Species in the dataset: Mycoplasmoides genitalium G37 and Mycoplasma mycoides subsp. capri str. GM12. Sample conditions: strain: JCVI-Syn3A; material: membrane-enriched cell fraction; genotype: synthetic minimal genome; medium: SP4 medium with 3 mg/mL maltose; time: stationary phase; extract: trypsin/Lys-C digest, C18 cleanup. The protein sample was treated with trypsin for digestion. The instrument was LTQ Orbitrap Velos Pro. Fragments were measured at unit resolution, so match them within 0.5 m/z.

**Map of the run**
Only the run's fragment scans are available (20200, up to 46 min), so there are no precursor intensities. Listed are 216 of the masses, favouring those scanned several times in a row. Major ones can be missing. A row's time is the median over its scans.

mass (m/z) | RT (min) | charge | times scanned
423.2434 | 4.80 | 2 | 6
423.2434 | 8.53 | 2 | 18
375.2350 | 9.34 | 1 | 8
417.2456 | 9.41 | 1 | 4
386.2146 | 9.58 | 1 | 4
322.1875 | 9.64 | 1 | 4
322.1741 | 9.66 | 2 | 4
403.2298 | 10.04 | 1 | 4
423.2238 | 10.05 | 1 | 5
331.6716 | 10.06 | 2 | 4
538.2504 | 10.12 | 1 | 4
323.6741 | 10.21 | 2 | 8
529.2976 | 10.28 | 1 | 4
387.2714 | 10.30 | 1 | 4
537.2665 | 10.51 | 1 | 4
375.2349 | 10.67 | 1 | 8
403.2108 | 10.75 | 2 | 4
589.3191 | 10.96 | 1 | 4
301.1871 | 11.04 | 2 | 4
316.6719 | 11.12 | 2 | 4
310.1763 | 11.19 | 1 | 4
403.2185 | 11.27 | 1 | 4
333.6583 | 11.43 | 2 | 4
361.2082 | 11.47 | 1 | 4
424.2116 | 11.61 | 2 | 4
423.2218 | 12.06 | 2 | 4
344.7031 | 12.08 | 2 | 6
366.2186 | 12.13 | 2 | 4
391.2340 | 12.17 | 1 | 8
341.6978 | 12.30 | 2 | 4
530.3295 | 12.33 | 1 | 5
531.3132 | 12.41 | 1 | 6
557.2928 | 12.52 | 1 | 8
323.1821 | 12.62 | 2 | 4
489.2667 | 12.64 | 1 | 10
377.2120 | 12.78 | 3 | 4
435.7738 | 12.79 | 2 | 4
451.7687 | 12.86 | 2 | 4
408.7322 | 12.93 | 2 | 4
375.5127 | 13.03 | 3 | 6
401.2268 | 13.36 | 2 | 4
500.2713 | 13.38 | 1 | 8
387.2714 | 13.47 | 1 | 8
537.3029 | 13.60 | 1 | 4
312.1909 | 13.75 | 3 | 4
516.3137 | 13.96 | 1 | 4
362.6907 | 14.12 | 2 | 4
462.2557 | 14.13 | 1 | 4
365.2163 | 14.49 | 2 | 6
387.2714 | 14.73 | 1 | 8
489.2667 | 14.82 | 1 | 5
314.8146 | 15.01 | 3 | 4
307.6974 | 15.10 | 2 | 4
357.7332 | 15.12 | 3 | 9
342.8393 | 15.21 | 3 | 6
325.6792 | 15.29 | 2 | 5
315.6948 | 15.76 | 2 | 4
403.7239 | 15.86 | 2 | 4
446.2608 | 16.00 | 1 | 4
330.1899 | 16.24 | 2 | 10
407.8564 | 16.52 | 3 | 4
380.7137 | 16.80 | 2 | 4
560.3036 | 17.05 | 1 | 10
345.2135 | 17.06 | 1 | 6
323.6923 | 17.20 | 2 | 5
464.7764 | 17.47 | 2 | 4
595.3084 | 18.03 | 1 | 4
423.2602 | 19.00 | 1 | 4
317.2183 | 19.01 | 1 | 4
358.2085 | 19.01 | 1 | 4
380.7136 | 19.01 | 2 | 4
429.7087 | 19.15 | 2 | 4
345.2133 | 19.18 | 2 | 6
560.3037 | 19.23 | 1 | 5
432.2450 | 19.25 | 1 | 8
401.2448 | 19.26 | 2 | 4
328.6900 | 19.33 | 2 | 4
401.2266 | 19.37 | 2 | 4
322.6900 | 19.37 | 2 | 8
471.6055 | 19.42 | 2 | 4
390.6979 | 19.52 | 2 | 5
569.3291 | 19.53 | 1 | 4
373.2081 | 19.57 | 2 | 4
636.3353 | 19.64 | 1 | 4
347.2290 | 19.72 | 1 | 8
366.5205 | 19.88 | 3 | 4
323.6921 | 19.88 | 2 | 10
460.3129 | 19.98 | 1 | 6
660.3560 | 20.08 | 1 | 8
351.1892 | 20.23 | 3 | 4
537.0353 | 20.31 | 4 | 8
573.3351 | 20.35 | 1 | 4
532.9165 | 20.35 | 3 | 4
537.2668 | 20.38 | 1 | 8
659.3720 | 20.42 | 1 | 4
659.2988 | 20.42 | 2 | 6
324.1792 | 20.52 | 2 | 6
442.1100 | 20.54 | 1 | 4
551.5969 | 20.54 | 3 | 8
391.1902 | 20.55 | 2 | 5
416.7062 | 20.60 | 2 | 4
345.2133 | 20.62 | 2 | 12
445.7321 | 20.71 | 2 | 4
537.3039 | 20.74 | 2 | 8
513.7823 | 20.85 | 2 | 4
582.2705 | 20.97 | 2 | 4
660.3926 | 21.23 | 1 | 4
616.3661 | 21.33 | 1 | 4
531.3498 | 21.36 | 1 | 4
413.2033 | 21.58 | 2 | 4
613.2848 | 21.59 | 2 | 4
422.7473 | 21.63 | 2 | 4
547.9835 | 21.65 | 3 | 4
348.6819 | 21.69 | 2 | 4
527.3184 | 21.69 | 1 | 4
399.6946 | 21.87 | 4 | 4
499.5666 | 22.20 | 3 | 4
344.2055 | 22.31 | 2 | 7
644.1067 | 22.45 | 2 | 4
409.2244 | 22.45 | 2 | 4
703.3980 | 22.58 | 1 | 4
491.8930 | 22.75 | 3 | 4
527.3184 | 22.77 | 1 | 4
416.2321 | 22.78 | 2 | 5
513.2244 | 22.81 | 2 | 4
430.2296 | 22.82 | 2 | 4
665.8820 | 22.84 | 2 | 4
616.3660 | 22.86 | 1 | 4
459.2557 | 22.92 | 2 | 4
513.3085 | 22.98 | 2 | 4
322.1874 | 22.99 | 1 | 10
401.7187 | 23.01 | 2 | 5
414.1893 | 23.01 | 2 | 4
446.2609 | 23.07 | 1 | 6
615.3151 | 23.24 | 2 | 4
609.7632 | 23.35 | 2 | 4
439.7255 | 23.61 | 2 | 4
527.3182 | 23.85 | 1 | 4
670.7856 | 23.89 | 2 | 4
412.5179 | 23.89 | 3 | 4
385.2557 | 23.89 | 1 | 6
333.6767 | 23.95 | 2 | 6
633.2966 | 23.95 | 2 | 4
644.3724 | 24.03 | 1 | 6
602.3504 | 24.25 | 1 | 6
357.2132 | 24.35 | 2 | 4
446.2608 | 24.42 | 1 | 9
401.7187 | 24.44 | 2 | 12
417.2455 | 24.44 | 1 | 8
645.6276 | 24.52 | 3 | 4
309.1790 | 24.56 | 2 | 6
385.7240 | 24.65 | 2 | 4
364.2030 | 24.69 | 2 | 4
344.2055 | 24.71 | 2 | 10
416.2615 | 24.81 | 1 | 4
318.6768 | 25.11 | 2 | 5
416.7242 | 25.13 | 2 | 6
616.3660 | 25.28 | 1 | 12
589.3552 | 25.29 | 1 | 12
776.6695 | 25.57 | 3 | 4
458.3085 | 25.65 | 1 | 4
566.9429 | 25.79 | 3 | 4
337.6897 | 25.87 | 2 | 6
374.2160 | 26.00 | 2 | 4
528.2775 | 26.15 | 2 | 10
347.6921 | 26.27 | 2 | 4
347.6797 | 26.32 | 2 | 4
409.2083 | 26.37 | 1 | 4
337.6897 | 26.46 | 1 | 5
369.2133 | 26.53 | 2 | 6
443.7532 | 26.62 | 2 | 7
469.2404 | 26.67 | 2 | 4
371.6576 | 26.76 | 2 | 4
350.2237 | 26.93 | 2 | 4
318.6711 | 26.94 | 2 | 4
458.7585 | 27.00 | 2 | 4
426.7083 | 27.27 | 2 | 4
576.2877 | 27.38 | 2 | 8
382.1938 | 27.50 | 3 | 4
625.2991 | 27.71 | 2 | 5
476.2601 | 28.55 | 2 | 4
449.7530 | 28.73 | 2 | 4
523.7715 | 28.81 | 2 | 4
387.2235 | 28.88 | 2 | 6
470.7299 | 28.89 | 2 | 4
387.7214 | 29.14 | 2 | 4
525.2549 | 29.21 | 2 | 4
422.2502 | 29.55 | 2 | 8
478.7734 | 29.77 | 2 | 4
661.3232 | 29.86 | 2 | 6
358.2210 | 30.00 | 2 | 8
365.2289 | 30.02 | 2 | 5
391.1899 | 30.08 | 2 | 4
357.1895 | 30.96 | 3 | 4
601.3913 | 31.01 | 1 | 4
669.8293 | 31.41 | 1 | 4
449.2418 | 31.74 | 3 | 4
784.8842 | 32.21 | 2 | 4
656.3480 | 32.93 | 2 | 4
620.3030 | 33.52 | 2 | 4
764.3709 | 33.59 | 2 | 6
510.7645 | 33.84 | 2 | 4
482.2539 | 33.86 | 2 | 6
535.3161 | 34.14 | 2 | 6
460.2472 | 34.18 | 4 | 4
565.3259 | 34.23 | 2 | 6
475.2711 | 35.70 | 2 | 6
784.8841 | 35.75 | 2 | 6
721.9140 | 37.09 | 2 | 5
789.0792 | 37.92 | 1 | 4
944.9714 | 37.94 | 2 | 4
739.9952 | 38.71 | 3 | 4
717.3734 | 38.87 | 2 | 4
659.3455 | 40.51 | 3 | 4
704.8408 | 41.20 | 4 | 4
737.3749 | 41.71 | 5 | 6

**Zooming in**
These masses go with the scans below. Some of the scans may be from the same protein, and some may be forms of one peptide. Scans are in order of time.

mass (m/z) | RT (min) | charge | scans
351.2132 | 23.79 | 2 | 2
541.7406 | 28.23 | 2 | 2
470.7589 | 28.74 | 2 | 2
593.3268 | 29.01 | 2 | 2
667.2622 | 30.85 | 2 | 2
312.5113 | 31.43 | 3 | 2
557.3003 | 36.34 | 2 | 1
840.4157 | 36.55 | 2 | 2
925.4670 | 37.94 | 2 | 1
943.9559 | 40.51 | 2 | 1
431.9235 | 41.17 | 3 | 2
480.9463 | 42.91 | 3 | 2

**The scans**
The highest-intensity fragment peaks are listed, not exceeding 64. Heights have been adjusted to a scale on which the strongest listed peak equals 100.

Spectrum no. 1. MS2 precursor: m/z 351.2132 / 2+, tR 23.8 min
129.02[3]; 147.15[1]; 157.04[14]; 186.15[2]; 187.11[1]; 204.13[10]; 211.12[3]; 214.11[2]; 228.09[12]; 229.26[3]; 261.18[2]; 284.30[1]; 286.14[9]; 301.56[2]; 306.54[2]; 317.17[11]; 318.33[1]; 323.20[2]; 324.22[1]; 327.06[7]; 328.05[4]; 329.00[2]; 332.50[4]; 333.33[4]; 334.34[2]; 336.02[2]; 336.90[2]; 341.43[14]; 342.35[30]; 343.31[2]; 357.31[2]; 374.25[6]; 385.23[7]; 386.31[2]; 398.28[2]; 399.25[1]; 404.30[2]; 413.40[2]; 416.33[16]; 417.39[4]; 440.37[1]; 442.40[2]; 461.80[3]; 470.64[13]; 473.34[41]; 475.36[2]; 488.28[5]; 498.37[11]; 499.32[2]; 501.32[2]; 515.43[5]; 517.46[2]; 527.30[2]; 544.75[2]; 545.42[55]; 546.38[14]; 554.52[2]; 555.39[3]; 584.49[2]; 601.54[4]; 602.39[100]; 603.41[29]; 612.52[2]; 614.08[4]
Assignments:
* 204.13 = y2
* 317.17 = y3
* 416.33 = y4
* 545.42 = y5
* 602.39 = y6
* 157.04 = b2
* 286.14 = b3
* 385.23 = b4
* 498.37 = b5
* 555.39 = b6
* 342.35 = precursor-H2O(2+)
* 386.31 = b4+i
* 417.39 = y4+i
* 499.32 = b5+i
* 546.38 = y5+i
* 603.41 = y6+i
Peptide call: VGEVIGK
Probability: 0.99

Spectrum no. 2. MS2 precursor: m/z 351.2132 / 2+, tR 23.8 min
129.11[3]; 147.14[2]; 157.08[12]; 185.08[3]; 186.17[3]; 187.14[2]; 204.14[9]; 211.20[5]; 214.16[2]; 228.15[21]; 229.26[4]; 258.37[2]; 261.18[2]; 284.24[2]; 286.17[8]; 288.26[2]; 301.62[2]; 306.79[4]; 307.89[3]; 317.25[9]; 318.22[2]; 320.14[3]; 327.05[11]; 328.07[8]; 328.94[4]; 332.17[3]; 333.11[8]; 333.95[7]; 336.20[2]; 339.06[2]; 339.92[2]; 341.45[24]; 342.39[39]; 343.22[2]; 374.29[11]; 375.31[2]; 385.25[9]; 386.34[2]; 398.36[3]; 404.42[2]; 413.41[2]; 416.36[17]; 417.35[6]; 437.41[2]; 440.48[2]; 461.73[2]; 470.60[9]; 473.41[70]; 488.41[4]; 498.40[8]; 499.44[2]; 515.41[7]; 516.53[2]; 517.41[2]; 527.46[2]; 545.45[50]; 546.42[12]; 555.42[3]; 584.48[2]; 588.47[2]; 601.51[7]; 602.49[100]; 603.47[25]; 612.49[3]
The same precursor as scan 1 and at about the same time. The peaks in common include scan 1's b4, b5, b6, y2, y3, y4, y5 and y6.
Assignments:
* 204.14 = y2
* 317.25 = y3
* 416.36 = y4
* 545.45 = y5
* 602.49 = y6
* 157.08 = b2
* 286.17 = b3
* 385.25 = b4
* 498.40 = b5
* 555.42 = b6
* 398.36 = y4-H2O
* 584.48 = y6-H2O
* 342.39 = precursor-H2O(2+)
* 386.34 = b4+i
* 417.35 = y4+i
* 499.44 = b5+i
* 546.42 = y5+i
* 603.47 = y6+i
Peptide call: VGEVIGK
Probability: 0.99

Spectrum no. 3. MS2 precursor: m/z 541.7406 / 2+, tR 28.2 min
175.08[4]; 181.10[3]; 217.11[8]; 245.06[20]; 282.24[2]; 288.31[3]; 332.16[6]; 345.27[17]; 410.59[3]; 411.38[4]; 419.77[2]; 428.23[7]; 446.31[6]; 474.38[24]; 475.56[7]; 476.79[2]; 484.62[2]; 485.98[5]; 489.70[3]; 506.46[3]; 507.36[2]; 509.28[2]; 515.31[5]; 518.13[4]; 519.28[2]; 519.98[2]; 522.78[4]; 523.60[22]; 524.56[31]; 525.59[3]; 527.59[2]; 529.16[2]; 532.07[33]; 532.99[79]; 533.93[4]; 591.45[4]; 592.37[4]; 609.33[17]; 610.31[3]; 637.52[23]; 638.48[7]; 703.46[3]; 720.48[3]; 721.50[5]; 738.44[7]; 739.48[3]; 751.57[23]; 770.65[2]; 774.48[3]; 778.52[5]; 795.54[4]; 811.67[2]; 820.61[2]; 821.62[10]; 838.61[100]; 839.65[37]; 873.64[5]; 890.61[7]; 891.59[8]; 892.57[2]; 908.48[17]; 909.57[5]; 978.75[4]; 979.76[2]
Assignments:
* 175.08 = y1
* 288.31 = y2
* 345.27 = y3
* 474.38 = y4
* 637.52 = y5
* 751.57 = y6
* 838.61 = y7
* 245.06 = b2
* 332.16 = b3
* 446.31 = b4
* 609.33 = b5
* 738.44 = b6
* 795.54 = b7
* 908.48 = b8
* 820.61 = y7-H2O
* 821.62 = y7-NH3
* 428.23 = b4-H2O
* 591.45 = b5-H2O
* 592.37 = b5-NH3
* 720.48 = b6-H2O
* 890.61 = b8-H2O
* 891.59 = b8-NH3
* 217.11 = a2
* 532.99 = precursor-H2O(2+)
* 475.56 = y4+i
* 610.31 = b5+i
* 638.48 = y5+i
* 739.48 = b6+i
* 839.65 = y7+i
* 892.57 = b8-NH3+i
* 909.57 = b8+i
Peptide call: DESNYEGIR
Probability: 0.99

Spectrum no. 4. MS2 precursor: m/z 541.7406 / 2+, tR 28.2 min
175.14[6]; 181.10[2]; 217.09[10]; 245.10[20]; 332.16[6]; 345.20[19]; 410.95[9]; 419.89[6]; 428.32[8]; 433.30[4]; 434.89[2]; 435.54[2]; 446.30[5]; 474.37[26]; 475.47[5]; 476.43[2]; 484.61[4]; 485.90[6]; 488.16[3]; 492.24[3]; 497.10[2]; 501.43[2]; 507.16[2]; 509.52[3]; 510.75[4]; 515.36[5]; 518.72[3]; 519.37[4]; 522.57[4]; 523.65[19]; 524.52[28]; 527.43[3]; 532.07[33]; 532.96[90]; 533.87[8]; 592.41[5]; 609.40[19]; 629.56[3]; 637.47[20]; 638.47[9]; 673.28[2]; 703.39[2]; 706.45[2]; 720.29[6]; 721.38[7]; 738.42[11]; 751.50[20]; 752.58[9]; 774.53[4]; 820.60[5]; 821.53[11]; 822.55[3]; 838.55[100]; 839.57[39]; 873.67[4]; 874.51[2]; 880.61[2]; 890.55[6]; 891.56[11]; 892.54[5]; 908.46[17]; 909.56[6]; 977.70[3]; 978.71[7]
The same precursor as scan 3 and at about the same time. The peaks in common include scan 3's b6, b8, y1, y3, y4, y5, y6 and y7.
Assignments:
* 175.14 = y1
* 345.20 = y3
* 474.37 = y4
* 637.47 = y5
* 751.50 = y6
* 838.55 = y7
* 419.89 = y7(2+)
* 245.10 = b2
* 332.16 = b3
* 446.30 = b4
* 609.40 = b5
* 738.42 = b6
* 908.46 = b8
* 820.60 = y7-H2O
* 821.53 = y7-NH3
* 410.95 = y7-H2O(2+)
* 428.32 = b4-H2O
* 592.41 = b5-NH3
* 720.29 = b6-H2O
* 721.38 = b6-NH3
* 890.55 = b8-H2O
* 217.09 = a2
* 532.96 = precursor-H2O(2+)
* 475.47 = y4+i
* 638.47 = y5+i
* 752.58 = y6+i
* 822.55 = y7-NH3+i
* 839.57 = y7+i
* 909.56 = b8+i
Peptide call: DESNYEGIR
Probability: 0.99

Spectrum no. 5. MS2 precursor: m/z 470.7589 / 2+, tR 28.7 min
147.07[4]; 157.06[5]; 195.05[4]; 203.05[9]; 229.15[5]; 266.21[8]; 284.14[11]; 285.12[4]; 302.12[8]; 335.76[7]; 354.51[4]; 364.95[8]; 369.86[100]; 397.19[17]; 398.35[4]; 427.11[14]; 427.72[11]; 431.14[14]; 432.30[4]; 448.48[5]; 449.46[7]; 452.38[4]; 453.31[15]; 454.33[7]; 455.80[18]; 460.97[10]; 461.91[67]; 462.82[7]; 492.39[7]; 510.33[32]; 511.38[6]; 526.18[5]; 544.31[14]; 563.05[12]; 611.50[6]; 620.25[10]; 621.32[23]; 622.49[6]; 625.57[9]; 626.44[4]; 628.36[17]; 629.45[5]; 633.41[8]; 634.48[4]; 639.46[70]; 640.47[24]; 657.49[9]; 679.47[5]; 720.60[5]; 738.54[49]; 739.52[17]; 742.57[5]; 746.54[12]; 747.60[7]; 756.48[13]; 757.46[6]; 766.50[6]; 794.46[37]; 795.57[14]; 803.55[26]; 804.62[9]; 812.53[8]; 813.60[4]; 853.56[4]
Assignments:
* 147.07 = y1
* 397.19 = y3
* 510.33 = y4
* 639.46 = y5
* 738.54 = y6
* 369.86 = y6(2+)
* 853.56 = y7
* 203.05 = b2
* 302.12 = b3
* 431.14 = b4
* 544.31 = b5
* 657.49 = b6
* 794.46 = b7
* 266.21 = y2-H2O
* 492.39 = y4-H2O
* 621.32 = y5-H2O
* 720.60 = y6-H2O
* 526.18 = b5-H2O
* 766.50 = a7
* 284.14 = y2 or b3-H2O
* 461.91 = precursor-H2O(2+)
* 398.35 = y3+i
* 432.30 = b4+i
* 511.38 = y4+i
* 640.47 = y5+i
* 739.52 = y6+i
* 795.57 = b7+i
Peptide call: SDVEILHK
Probability: 0.99

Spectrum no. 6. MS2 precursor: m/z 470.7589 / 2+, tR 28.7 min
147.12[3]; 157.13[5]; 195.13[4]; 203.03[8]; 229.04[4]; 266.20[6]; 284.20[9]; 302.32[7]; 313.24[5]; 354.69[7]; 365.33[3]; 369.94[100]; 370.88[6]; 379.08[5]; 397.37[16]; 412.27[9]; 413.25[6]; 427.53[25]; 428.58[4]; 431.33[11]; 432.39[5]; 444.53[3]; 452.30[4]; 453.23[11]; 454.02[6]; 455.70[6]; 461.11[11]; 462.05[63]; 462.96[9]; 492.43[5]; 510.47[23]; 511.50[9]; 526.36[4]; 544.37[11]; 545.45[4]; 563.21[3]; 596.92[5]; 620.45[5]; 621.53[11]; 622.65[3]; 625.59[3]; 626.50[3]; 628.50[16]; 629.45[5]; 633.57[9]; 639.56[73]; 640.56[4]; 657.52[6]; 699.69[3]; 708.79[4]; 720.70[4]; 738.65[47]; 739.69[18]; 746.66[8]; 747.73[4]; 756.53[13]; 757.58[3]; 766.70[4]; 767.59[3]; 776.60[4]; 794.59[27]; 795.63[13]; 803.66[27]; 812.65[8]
The same precursor as scan 5 and at about the same time. The peaks in common include scan 5's b6, b7, y1, y3, y4, y5, y6 and y6(2+).
Assignments:
* 147.12 = y1
* 397.37 = y3
* 510.47 = y4
* 639.56 = y5
* 738.65 = y6
* 369.94 = y6(2+)
* 427.53 = y7(2+)
* 302.32 = b3
* 431.33 = b4
* 544.37 = b5
* 657.52 = b6
* 794.59 = b7
* 621.53 = y5-H2O
* 526.36 = b5-H2O
* 776.60 = b7-H2O
* 284.20 = y2 or b3-H2O
* 462.05 = precursor-H2O(2+)
* 511.50 = y4+i
* 545.45 = b5+i
* 622.65 = y5-H2O+i
* 640.56 = y5+i
* 739.69 = y6+i
* 795.63 = b7+i
Peptide call: SDVEILHK
Probability: 0.99

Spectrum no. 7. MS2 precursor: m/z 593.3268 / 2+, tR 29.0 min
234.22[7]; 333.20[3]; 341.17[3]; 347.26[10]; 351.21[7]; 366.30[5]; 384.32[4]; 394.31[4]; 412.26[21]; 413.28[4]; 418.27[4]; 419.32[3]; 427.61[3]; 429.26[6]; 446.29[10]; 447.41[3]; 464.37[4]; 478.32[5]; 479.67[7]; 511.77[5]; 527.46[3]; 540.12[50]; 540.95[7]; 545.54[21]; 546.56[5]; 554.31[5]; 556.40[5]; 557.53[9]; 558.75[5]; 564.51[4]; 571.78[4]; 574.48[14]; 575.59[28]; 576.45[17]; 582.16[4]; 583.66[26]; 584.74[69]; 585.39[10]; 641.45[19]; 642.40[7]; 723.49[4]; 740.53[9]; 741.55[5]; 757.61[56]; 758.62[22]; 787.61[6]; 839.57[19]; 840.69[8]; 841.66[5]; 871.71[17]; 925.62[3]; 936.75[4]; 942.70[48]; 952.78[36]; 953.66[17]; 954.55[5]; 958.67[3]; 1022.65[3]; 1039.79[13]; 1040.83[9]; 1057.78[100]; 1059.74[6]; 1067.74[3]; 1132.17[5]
Assignments:
* 234.22 = y2
* 347.26 = y3
* 446.29 = y4
* 545.54 = y5
* 757.61 = y7
* 871.71 = y8
* 942.70 = y9
* 1057.78 = y10
* 641.45 = b6
* 740.53 = b7
* 839.57 = b8
* 952.78 = b9
* 1039.79 = b10
* 527.46 = y5-H2O
* 925.62 = y9-NH3
* 412.26 = b4-NH3
* 723.49 = b7-NH3
* 1022.65 = b10-NH3
* 584.74 = precursor-H2O(2+)
* 413.28 = b4-NH3+i
* 447.41 = y4+i
* 546.56 = y5+i
* 642.40 = b6+i
* 741.55 = b7+i
* 758.62 = y7+i
* 840.69 = b8+i
* 953.66 = b9+i
* 1040.83 = b10+i
Peptide call: KDANPDVVLSK
Probability: 0.99

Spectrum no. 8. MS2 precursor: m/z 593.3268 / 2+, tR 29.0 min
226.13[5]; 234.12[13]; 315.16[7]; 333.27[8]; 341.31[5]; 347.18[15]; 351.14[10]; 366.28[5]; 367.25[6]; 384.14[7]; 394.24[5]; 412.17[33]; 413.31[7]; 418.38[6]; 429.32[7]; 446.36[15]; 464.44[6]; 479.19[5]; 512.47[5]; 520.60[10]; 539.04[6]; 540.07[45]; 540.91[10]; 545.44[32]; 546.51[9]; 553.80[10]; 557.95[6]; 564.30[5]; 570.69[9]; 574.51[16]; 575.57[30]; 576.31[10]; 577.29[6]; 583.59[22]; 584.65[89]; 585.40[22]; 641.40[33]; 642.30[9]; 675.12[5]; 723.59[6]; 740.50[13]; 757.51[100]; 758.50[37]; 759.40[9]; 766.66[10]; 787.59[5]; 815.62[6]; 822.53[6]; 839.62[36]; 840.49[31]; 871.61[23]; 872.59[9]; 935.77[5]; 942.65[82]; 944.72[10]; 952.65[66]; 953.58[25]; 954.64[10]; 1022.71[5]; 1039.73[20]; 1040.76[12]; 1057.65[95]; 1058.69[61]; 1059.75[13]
The same precursor as scan 7 and at about the same time. Shared peaks include scan 7's b10, y2, y4, y5, y7, y8, y9 and y10.
Assignments:
* 234.12 = y2
* 446.36 = y4
* 545.44 = y5
* 757.51 = y7
* 871.61 = y8
* 942.65 = y9
* 1057.65 = y10
* 315.16 = b3
* 429.32 = b4
* 641.40 = b6
* 740.50 = b7
* 839.62 = b8
* 952.65 = b9
* 1039.73 = b10
* 226.13 = b2-H2O
* 822.53 = b8-NH3
* 1022.71 = b10-NH3
* 520.60 = b10(2+) or y10-H2O(2+)
* 584.65 = precursor-H2O(2+)
* 546.51 = y5+i
* 642.30 = b6+i
* 758.50 = y7+i
* 872.59 = y8+i
* 953.58 = b9+i
* 1040.76 = b10+i
* 1058.69 = y10+i
Peptide call: KDANPDVVLSK
Probability: 0.99

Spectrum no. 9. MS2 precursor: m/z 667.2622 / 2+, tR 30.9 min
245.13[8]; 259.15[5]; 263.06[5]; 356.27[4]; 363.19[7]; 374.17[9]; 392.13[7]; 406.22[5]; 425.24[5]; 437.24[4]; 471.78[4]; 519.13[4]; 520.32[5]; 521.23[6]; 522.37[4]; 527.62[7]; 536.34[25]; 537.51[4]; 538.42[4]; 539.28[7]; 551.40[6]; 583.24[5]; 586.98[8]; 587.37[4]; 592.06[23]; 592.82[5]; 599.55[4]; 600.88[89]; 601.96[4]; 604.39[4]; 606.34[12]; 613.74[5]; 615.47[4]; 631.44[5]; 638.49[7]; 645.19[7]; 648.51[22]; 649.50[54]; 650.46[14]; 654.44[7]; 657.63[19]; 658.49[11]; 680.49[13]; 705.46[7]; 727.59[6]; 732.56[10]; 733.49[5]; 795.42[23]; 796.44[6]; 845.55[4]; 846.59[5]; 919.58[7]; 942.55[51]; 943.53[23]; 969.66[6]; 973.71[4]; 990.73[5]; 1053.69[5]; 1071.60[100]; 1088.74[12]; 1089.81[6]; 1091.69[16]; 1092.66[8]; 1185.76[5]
Assignments:
* 392.13 = y3
* 539.28 = y4
* 654.44 = y5
* 437.24 = b4
* 551.40 = b5
* 680.49 = b6
* 795.42 = b7
* 942.55 = b8
* 1071.60 = b9
* 536.34 = b9(2+)
* 600.88 = b10(2+)
* 245.13 = y2-H2O
* 374.17 = y3-H2O
* 521.23 = y4-H2O
* 592.06 = b10-H2O(2+)
* 796.44 = b7+i
* 943.53 = b8+i
Peptide call: HGLENEDFEED
Probability: 0.95

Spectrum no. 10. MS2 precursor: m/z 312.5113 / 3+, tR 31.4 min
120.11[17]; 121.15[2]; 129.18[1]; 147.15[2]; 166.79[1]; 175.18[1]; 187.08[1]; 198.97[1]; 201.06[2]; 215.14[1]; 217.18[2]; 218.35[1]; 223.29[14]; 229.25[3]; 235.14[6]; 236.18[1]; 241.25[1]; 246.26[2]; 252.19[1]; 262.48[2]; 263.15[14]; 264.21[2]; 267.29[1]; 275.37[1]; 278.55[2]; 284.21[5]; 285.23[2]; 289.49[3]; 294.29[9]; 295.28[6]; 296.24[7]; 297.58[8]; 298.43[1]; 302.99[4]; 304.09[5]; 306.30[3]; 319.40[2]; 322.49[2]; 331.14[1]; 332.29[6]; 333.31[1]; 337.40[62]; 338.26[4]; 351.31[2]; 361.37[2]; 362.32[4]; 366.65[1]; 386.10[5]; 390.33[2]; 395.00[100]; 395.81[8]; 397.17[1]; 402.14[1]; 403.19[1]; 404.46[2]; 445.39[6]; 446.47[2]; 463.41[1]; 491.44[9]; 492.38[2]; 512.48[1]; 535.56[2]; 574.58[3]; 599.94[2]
Assignments:
* 332.29 = y3
* 445.39 = y4
* 223.29 = y4(2+)
* 574.58 = y5
* 337.40 = y6(2+)
* 395.00 = y7(2+)
* 263.15 = b2
* 362.32 = b3
* 491.44 = b4
* 235.14 = a2
* 120.11 = F immonium
* 446.47 = y4+i
* 492.38 = b4+i
Peptide call: FDVELGKK
Probability: 0.99

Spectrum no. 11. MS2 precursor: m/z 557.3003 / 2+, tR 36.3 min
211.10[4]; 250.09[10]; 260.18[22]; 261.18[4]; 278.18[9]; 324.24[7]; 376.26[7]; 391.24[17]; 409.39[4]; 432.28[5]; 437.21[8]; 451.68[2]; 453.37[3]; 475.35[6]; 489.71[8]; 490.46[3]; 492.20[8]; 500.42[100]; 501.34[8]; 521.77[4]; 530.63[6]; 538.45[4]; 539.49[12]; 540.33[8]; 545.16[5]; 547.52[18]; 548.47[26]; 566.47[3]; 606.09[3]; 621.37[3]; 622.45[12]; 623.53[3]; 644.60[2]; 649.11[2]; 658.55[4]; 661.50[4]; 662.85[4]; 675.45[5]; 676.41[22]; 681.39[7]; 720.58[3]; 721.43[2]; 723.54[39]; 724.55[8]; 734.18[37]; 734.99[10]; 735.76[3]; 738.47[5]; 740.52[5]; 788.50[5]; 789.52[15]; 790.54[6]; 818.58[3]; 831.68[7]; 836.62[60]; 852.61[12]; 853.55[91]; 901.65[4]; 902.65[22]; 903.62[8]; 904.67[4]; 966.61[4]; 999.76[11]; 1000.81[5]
Assignments:
* 376.26 = y3
* 622.45 = y5
* 723.54 = y6
* 836.62 = y7
* 999.76 = y8
* 500.42 = y8(2+)
* 278.18 = b2
* 391.24 = b3
* 738.47 = b6
* 818.58 = y7-H2O
* 260.18 = b2-H2O
* 621.37 = b5-H2O
* 250.09 = a2
* 548.47 = precursor-H2O(2+)
* 623.53 = y5+i
* 724.55 = y6+i
* 1000.81 = y8+i
Peptide call: NYLTFVTQK
Probability: 0.99

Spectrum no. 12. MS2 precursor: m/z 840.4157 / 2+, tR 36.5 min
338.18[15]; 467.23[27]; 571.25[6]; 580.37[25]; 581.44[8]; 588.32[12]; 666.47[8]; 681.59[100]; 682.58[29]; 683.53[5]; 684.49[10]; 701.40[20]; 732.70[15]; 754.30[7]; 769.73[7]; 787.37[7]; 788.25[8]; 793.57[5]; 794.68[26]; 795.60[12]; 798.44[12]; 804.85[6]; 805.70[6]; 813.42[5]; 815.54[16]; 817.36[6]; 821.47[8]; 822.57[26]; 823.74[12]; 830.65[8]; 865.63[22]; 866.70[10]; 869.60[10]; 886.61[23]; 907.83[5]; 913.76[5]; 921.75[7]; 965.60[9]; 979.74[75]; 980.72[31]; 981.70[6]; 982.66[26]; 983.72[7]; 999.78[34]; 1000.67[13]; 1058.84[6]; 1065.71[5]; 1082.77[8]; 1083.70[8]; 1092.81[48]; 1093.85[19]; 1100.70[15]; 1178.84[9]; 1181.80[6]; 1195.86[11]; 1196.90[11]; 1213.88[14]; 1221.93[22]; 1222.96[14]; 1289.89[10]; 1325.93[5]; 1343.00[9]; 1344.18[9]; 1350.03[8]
Assignments:
* 580.37 = y4
* 681.59 = y5
* 794.68 = y6
* 865.63 = y7
* 979.74 = y8
* 1092.81 = y9
* 1221.93 = y10
* 1350.03 = y11
* 732.70 = y12(2+)
* 588.32 = b5
* 701.40 = b6
* 815.54 = b7
* 886.61 = b8
* 999.78 = b9
* 1100.70 = b10
* 1213.88 = b11
* 571.25 = b5-NH3
* 684.49 = b6-NH3
* 798.44 = b7-NH3
* 869.60 = b8-NH3
* 982.66 = b9-NH3
* 1082.77 = b10-H2O
* 1195.86 = b11-H2O
* 1325.93 = b12-NH3
* 581.44 = y4+i
* 682.58 = y5+i
* 795.60 = y6+i
* 866.70 = y7+i
* 980.72 = y8+i
* 983.72 = b9-NH3+i
* 1000.67 = b9+i
* 1093.85 = y9+i
* 1222.96 = y10+i
Peptide call: TDNQEINAITLEYR
Probability: 0.99

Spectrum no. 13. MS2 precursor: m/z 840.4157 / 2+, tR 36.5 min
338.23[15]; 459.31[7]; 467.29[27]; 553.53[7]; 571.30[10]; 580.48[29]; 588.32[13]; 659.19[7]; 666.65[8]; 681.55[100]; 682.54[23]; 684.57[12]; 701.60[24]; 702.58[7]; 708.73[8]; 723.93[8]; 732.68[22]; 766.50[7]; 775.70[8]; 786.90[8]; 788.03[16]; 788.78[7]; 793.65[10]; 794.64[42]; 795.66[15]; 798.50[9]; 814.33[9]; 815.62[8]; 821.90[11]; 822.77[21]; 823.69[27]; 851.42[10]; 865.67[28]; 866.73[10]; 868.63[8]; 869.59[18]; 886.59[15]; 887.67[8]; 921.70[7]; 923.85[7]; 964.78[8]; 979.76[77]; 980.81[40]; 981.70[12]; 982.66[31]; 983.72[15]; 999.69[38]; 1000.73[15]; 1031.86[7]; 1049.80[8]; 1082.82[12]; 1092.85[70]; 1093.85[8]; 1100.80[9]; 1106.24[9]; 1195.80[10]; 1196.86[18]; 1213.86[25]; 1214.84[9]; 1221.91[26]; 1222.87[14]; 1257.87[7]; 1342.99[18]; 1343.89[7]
The same precursor as scan 12 and at about the same time. The peaks in common include that scan's y4, y5, y6, y7, y8, y9, y10 and y12(2+).
Assignments:
* 338.23 = y2
* 467.29 = y3
* 580.48 = y4
* 681.55 = y5
* 794.64 = y6
* 865.67 = y7
* 979.76 = y8
* 1092.85 = y9
* 1221.91 = y10
* 732.68 = y12(2+)
* 459.31 = b4
* 588.32 = b5
* 701.60 = b6
* 815.62 = b7
* 886.59 = b8
* 999.69 = b9
* 1100.80 = b10
* 1213.86 = b11
* 1342.99 = b12
* 571.30 = b5-NH3
* 684.57 = b6-NH3
* 798.50 = b7-NH3
* 868.63 = b8-H2O
* 869.59 = b8-NH3
* 982.66 = b9-NH3
* 1082.82 = b10-H2O
* 1195.80 = b11-H2O
* 1196.86 = b11-NH3
* 682.54 = y5+i
* 702.58 = b6+i
* 795.66 = y6+i
* 866.73 = y7+i
* 887.67 = b8+i
* 980.81 = y8+i
* 983.72 = b9-NH3+i
* 1000.73 = b9+i
* 1093.85 = y9+i
* 1214.84 = b11+i
* 1222.87 = y10+i
* 1343.89 = b12+i
Peptide call: TDNQEINAITLEYR
Probability: 0.99

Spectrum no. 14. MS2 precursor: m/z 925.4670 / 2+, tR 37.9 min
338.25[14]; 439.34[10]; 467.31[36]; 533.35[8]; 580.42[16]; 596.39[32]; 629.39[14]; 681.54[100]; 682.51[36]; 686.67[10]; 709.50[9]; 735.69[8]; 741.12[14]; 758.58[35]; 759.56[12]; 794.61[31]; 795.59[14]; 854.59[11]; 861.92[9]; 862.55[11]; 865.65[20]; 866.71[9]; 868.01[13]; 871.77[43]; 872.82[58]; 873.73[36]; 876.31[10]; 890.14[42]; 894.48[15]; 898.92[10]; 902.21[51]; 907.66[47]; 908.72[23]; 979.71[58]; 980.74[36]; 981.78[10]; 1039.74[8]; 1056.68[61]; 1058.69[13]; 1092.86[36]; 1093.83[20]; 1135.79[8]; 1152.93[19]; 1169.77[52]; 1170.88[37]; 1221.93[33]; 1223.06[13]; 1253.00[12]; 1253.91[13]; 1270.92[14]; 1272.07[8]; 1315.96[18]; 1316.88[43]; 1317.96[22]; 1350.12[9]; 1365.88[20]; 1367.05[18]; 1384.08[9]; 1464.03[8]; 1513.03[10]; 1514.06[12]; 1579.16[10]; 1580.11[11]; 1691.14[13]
Compared with scan 12, the neutral mass is about 170.10 Da heavier. Shared peaks include scan 12's y4, y5, y6, y7, y8, y9 and y10. Moved by the same mass: scan 12's b5 to 758.58 (b6 here), b8 to 1056.68 (b9 here), b9 to 1169.77 (b10 here), b10 to 1270.92 (b11 here).
Assignments:
* 338.25 = y2
* 467.31 = y3
* 580.42 = y4
* 681.54 = y5
* 794.61 = y6
* 865.65 = y7
* 979.71 = y8
* 1092.86 = y9
* 1221.93 = y10
* 1464.03 = y12
* 629.39 = b5
* 758.58 = b6
* 1056.68 = b9
* 1169.77 = b10
* 1270.92 = b11
* 1513.03 = b13
* 854.59 = b7-NH3
* 1039.74 = b9-NH3
* 1365.88 = b12-H2O
* 682.51 = y5+i
* 759.56 = b6+i
* 795.59 = y6+i
* 866.71 = y7+i
* 980.74 = y8+i
* 1093.83 = y9+i
* 1170.88 = b10+i
* 1223.06 = y10+i
* 1272.07 = b11+i
* 1367.05 = b12-H2O+i
* 1514.06 = b13+i
Peptide call: (+57.02)-LTDNQEINAITLEYR
Probability: 0.60
Runners-up: LTD(+57.02)NQEINAITLEYR (0.05)

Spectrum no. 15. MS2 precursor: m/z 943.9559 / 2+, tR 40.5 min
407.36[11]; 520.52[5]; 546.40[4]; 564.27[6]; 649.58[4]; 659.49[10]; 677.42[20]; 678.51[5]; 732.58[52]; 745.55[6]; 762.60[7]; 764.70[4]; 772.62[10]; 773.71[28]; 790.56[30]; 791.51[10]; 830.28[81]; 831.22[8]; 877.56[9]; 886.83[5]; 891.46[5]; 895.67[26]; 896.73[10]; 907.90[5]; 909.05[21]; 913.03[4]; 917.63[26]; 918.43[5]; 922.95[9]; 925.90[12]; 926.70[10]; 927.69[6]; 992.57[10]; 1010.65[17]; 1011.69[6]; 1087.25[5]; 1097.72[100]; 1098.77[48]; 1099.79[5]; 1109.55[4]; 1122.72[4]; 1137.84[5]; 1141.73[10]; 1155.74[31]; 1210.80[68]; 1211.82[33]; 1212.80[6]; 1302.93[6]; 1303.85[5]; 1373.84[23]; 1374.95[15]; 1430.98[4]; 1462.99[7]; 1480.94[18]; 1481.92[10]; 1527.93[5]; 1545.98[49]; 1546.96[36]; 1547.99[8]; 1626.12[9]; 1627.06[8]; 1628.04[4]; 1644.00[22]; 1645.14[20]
Assignments:
* 407.36 = y3
* 520.52 = y4
* 732.58 = y6
* 895.67 = y7
* 1010.65 = y8
* 1097.72 = y9
* 1210.80 = y10
* 1373.84 = y11
* 1430.98 = y12
* 1545.98 = y13
* 773.71 = y13(2+)
* 830.28 = y14(2+)
* 886.83 = y15(2+)
* 677.42 = b6
* 790.56 = b7
* 992.57 = b9
* 1155.74 = b10
* 1480.94 = b13
* 1644.00 = b14
* 1527.93 = y13-H2O
* 764.70 = y13-H2O(2+)
* 659.49 = b6-H2O
* 772.62 = b7-H2O
* 1137.84 = b10-H2O
* 1462.99 = b13-H2O
* 649.58 = a6
* 762.60 = a7
* 678.51 = b6+i
* 791.51 = b7+i
* 896.73 = y7+i
* 1011.69 = y8+i
* 1098.77 = y9+i
* 1211.82 = y10+i
* 1374.95 = y11+i
* 1481.92 = b13+i
* 1546.96 = y13+i
* 1645.14 = b14+i
Peptide call: DLIN(+0.98)GYISDYPDLYPK
Probability: 0.95

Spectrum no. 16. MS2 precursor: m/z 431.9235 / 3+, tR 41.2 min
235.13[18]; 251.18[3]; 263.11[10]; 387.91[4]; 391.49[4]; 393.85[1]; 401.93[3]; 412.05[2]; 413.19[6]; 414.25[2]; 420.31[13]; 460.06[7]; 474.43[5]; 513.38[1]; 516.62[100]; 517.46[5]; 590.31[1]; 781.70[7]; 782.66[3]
Assignments:
* 474.43 = y4
* 781.70 = y7
* 391.49 = y7(2+)
* 460.06 = y8(2+)
* 516.62 = y9(2+)
* 263.11 = b2
* 513.38 = b4
* 401.93 = b7-H2O(2+)
* 235.13 = a2
* 782.66 = y7+i
Peptide call: DFLHPPITLLK
Probability: 0.99

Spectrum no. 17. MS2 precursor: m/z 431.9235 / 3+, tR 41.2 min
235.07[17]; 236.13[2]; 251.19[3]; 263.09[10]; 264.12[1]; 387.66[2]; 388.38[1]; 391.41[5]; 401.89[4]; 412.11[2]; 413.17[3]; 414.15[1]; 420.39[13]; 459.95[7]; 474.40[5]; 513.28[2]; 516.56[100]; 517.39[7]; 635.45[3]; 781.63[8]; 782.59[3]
The same precursor as scan 16 and at about the same time. The peaks in common include scan 16's b2, b4, y4, y7, y7(2+), y8(2+) and y9(2+).
Assignments:
* 474.40 = y4
* 781.63 = y7
* 391.41 = y7(2+)
* 459.95 = y8(2+)
* 516.56 = y9(2+)
* 263.09 = b2
* 513.28 = b4
* 401.89 = b7-H2O(2+)
* 235.07 = a2
* 782.59 = y7+i
Peptide call: DFLHPPITLLK
Probability: 0.99

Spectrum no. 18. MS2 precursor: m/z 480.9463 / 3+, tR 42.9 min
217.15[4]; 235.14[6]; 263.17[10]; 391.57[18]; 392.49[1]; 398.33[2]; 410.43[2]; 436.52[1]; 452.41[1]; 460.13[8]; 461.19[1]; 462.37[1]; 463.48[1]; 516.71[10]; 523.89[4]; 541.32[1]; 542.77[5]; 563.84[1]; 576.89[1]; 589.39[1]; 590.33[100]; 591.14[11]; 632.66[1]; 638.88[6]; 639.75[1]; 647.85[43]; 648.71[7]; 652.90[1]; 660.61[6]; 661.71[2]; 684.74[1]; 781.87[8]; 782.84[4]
Compared with scan 16, this peptide measures about 147.07 Da heavier. Shared peaks include that scan's y7, y7(2+), y8(2+) and y9(2+). Moved by the same mass: scan 16's b4 to 660.61 (b5 here).
Assignments:
* 781.87 = y7
* 391.57 = y7(2+)
* 460.13 = y8(2+)
* 516.71 = y9(2+)
* 590.33 = y10(2+)
* 647.85 = y11(2+)
* 263.17 = b2
* 660.61 = b5
* 661.71 = b5+i
* 782.84 = y7+i
Peptide call: FDFLHPPITLLK
Probability: 0.99

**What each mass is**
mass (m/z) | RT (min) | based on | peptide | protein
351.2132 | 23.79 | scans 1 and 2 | VGEVIGK | gyrA
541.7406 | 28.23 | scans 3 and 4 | DESNYEGIR | gyrA
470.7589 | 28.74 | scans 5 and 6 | SDVEILHK | Glycerophosphoryl diester phosphodiesterase family protein (A0AAE2EI40)
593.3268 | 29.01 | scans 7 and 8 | KDANPDVVLSK | gyrA
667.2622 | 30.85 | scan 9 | HGLENEDFEED | gyrA
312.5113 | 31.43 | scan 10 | FDVELGKK | Glycerophosphoryl diester phosphodiesterase family protein (A0AAE2EI40)
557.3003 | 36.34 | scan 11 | NYLTFVTQK | gyrA
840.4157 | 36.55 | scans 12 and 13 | TDNQEINAITLEYR | gyrA
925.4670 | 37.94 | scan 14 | (+57.02)-LTDNQEINAITLEYR (uncertain) | gyrA, if the peptide is right
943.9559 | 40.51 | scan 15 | DLIN(+0.98)GYISDYPDLYPK | Glycerophosphoryl diester phosphodiesterase family protein (A0AAE2EI40)
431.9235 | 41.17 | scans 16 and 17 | DFLHPPITLLK | Glycerophosphoryl diester phosphodiesterase family protein (A0AAE2EI40)
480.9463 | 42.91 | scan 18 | FDFLHPPITLLK | Glycerophosphoryl diester phosphodiesterase family protein (A0AAE2EI40)

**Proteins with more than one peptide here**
- Scans 1, 2, 3, 4, 7, 8, 9, 11, 12 and 13: 6 peptides of DNA topoisomerase (ATP-hydrolyzing) (gyrA, Q6MUM1, Mycoplasma mycoides). These scans cover residues 84-90, 307-315, 322-332, 625-633, 809-822 and 824-834 of its 834 residues. Scan 14 may belong here too.
- Scans 5, 6, 10, 15, 16, 17 and 18: 5 peptides of Glycerophosphoryl diester phosphodiesterase family protein (TS59_0167, A0AAE2EI40, Mycoplasma mycoides). These scans cover residues 164-183, 207-214 and 218-233 of its 234 residues.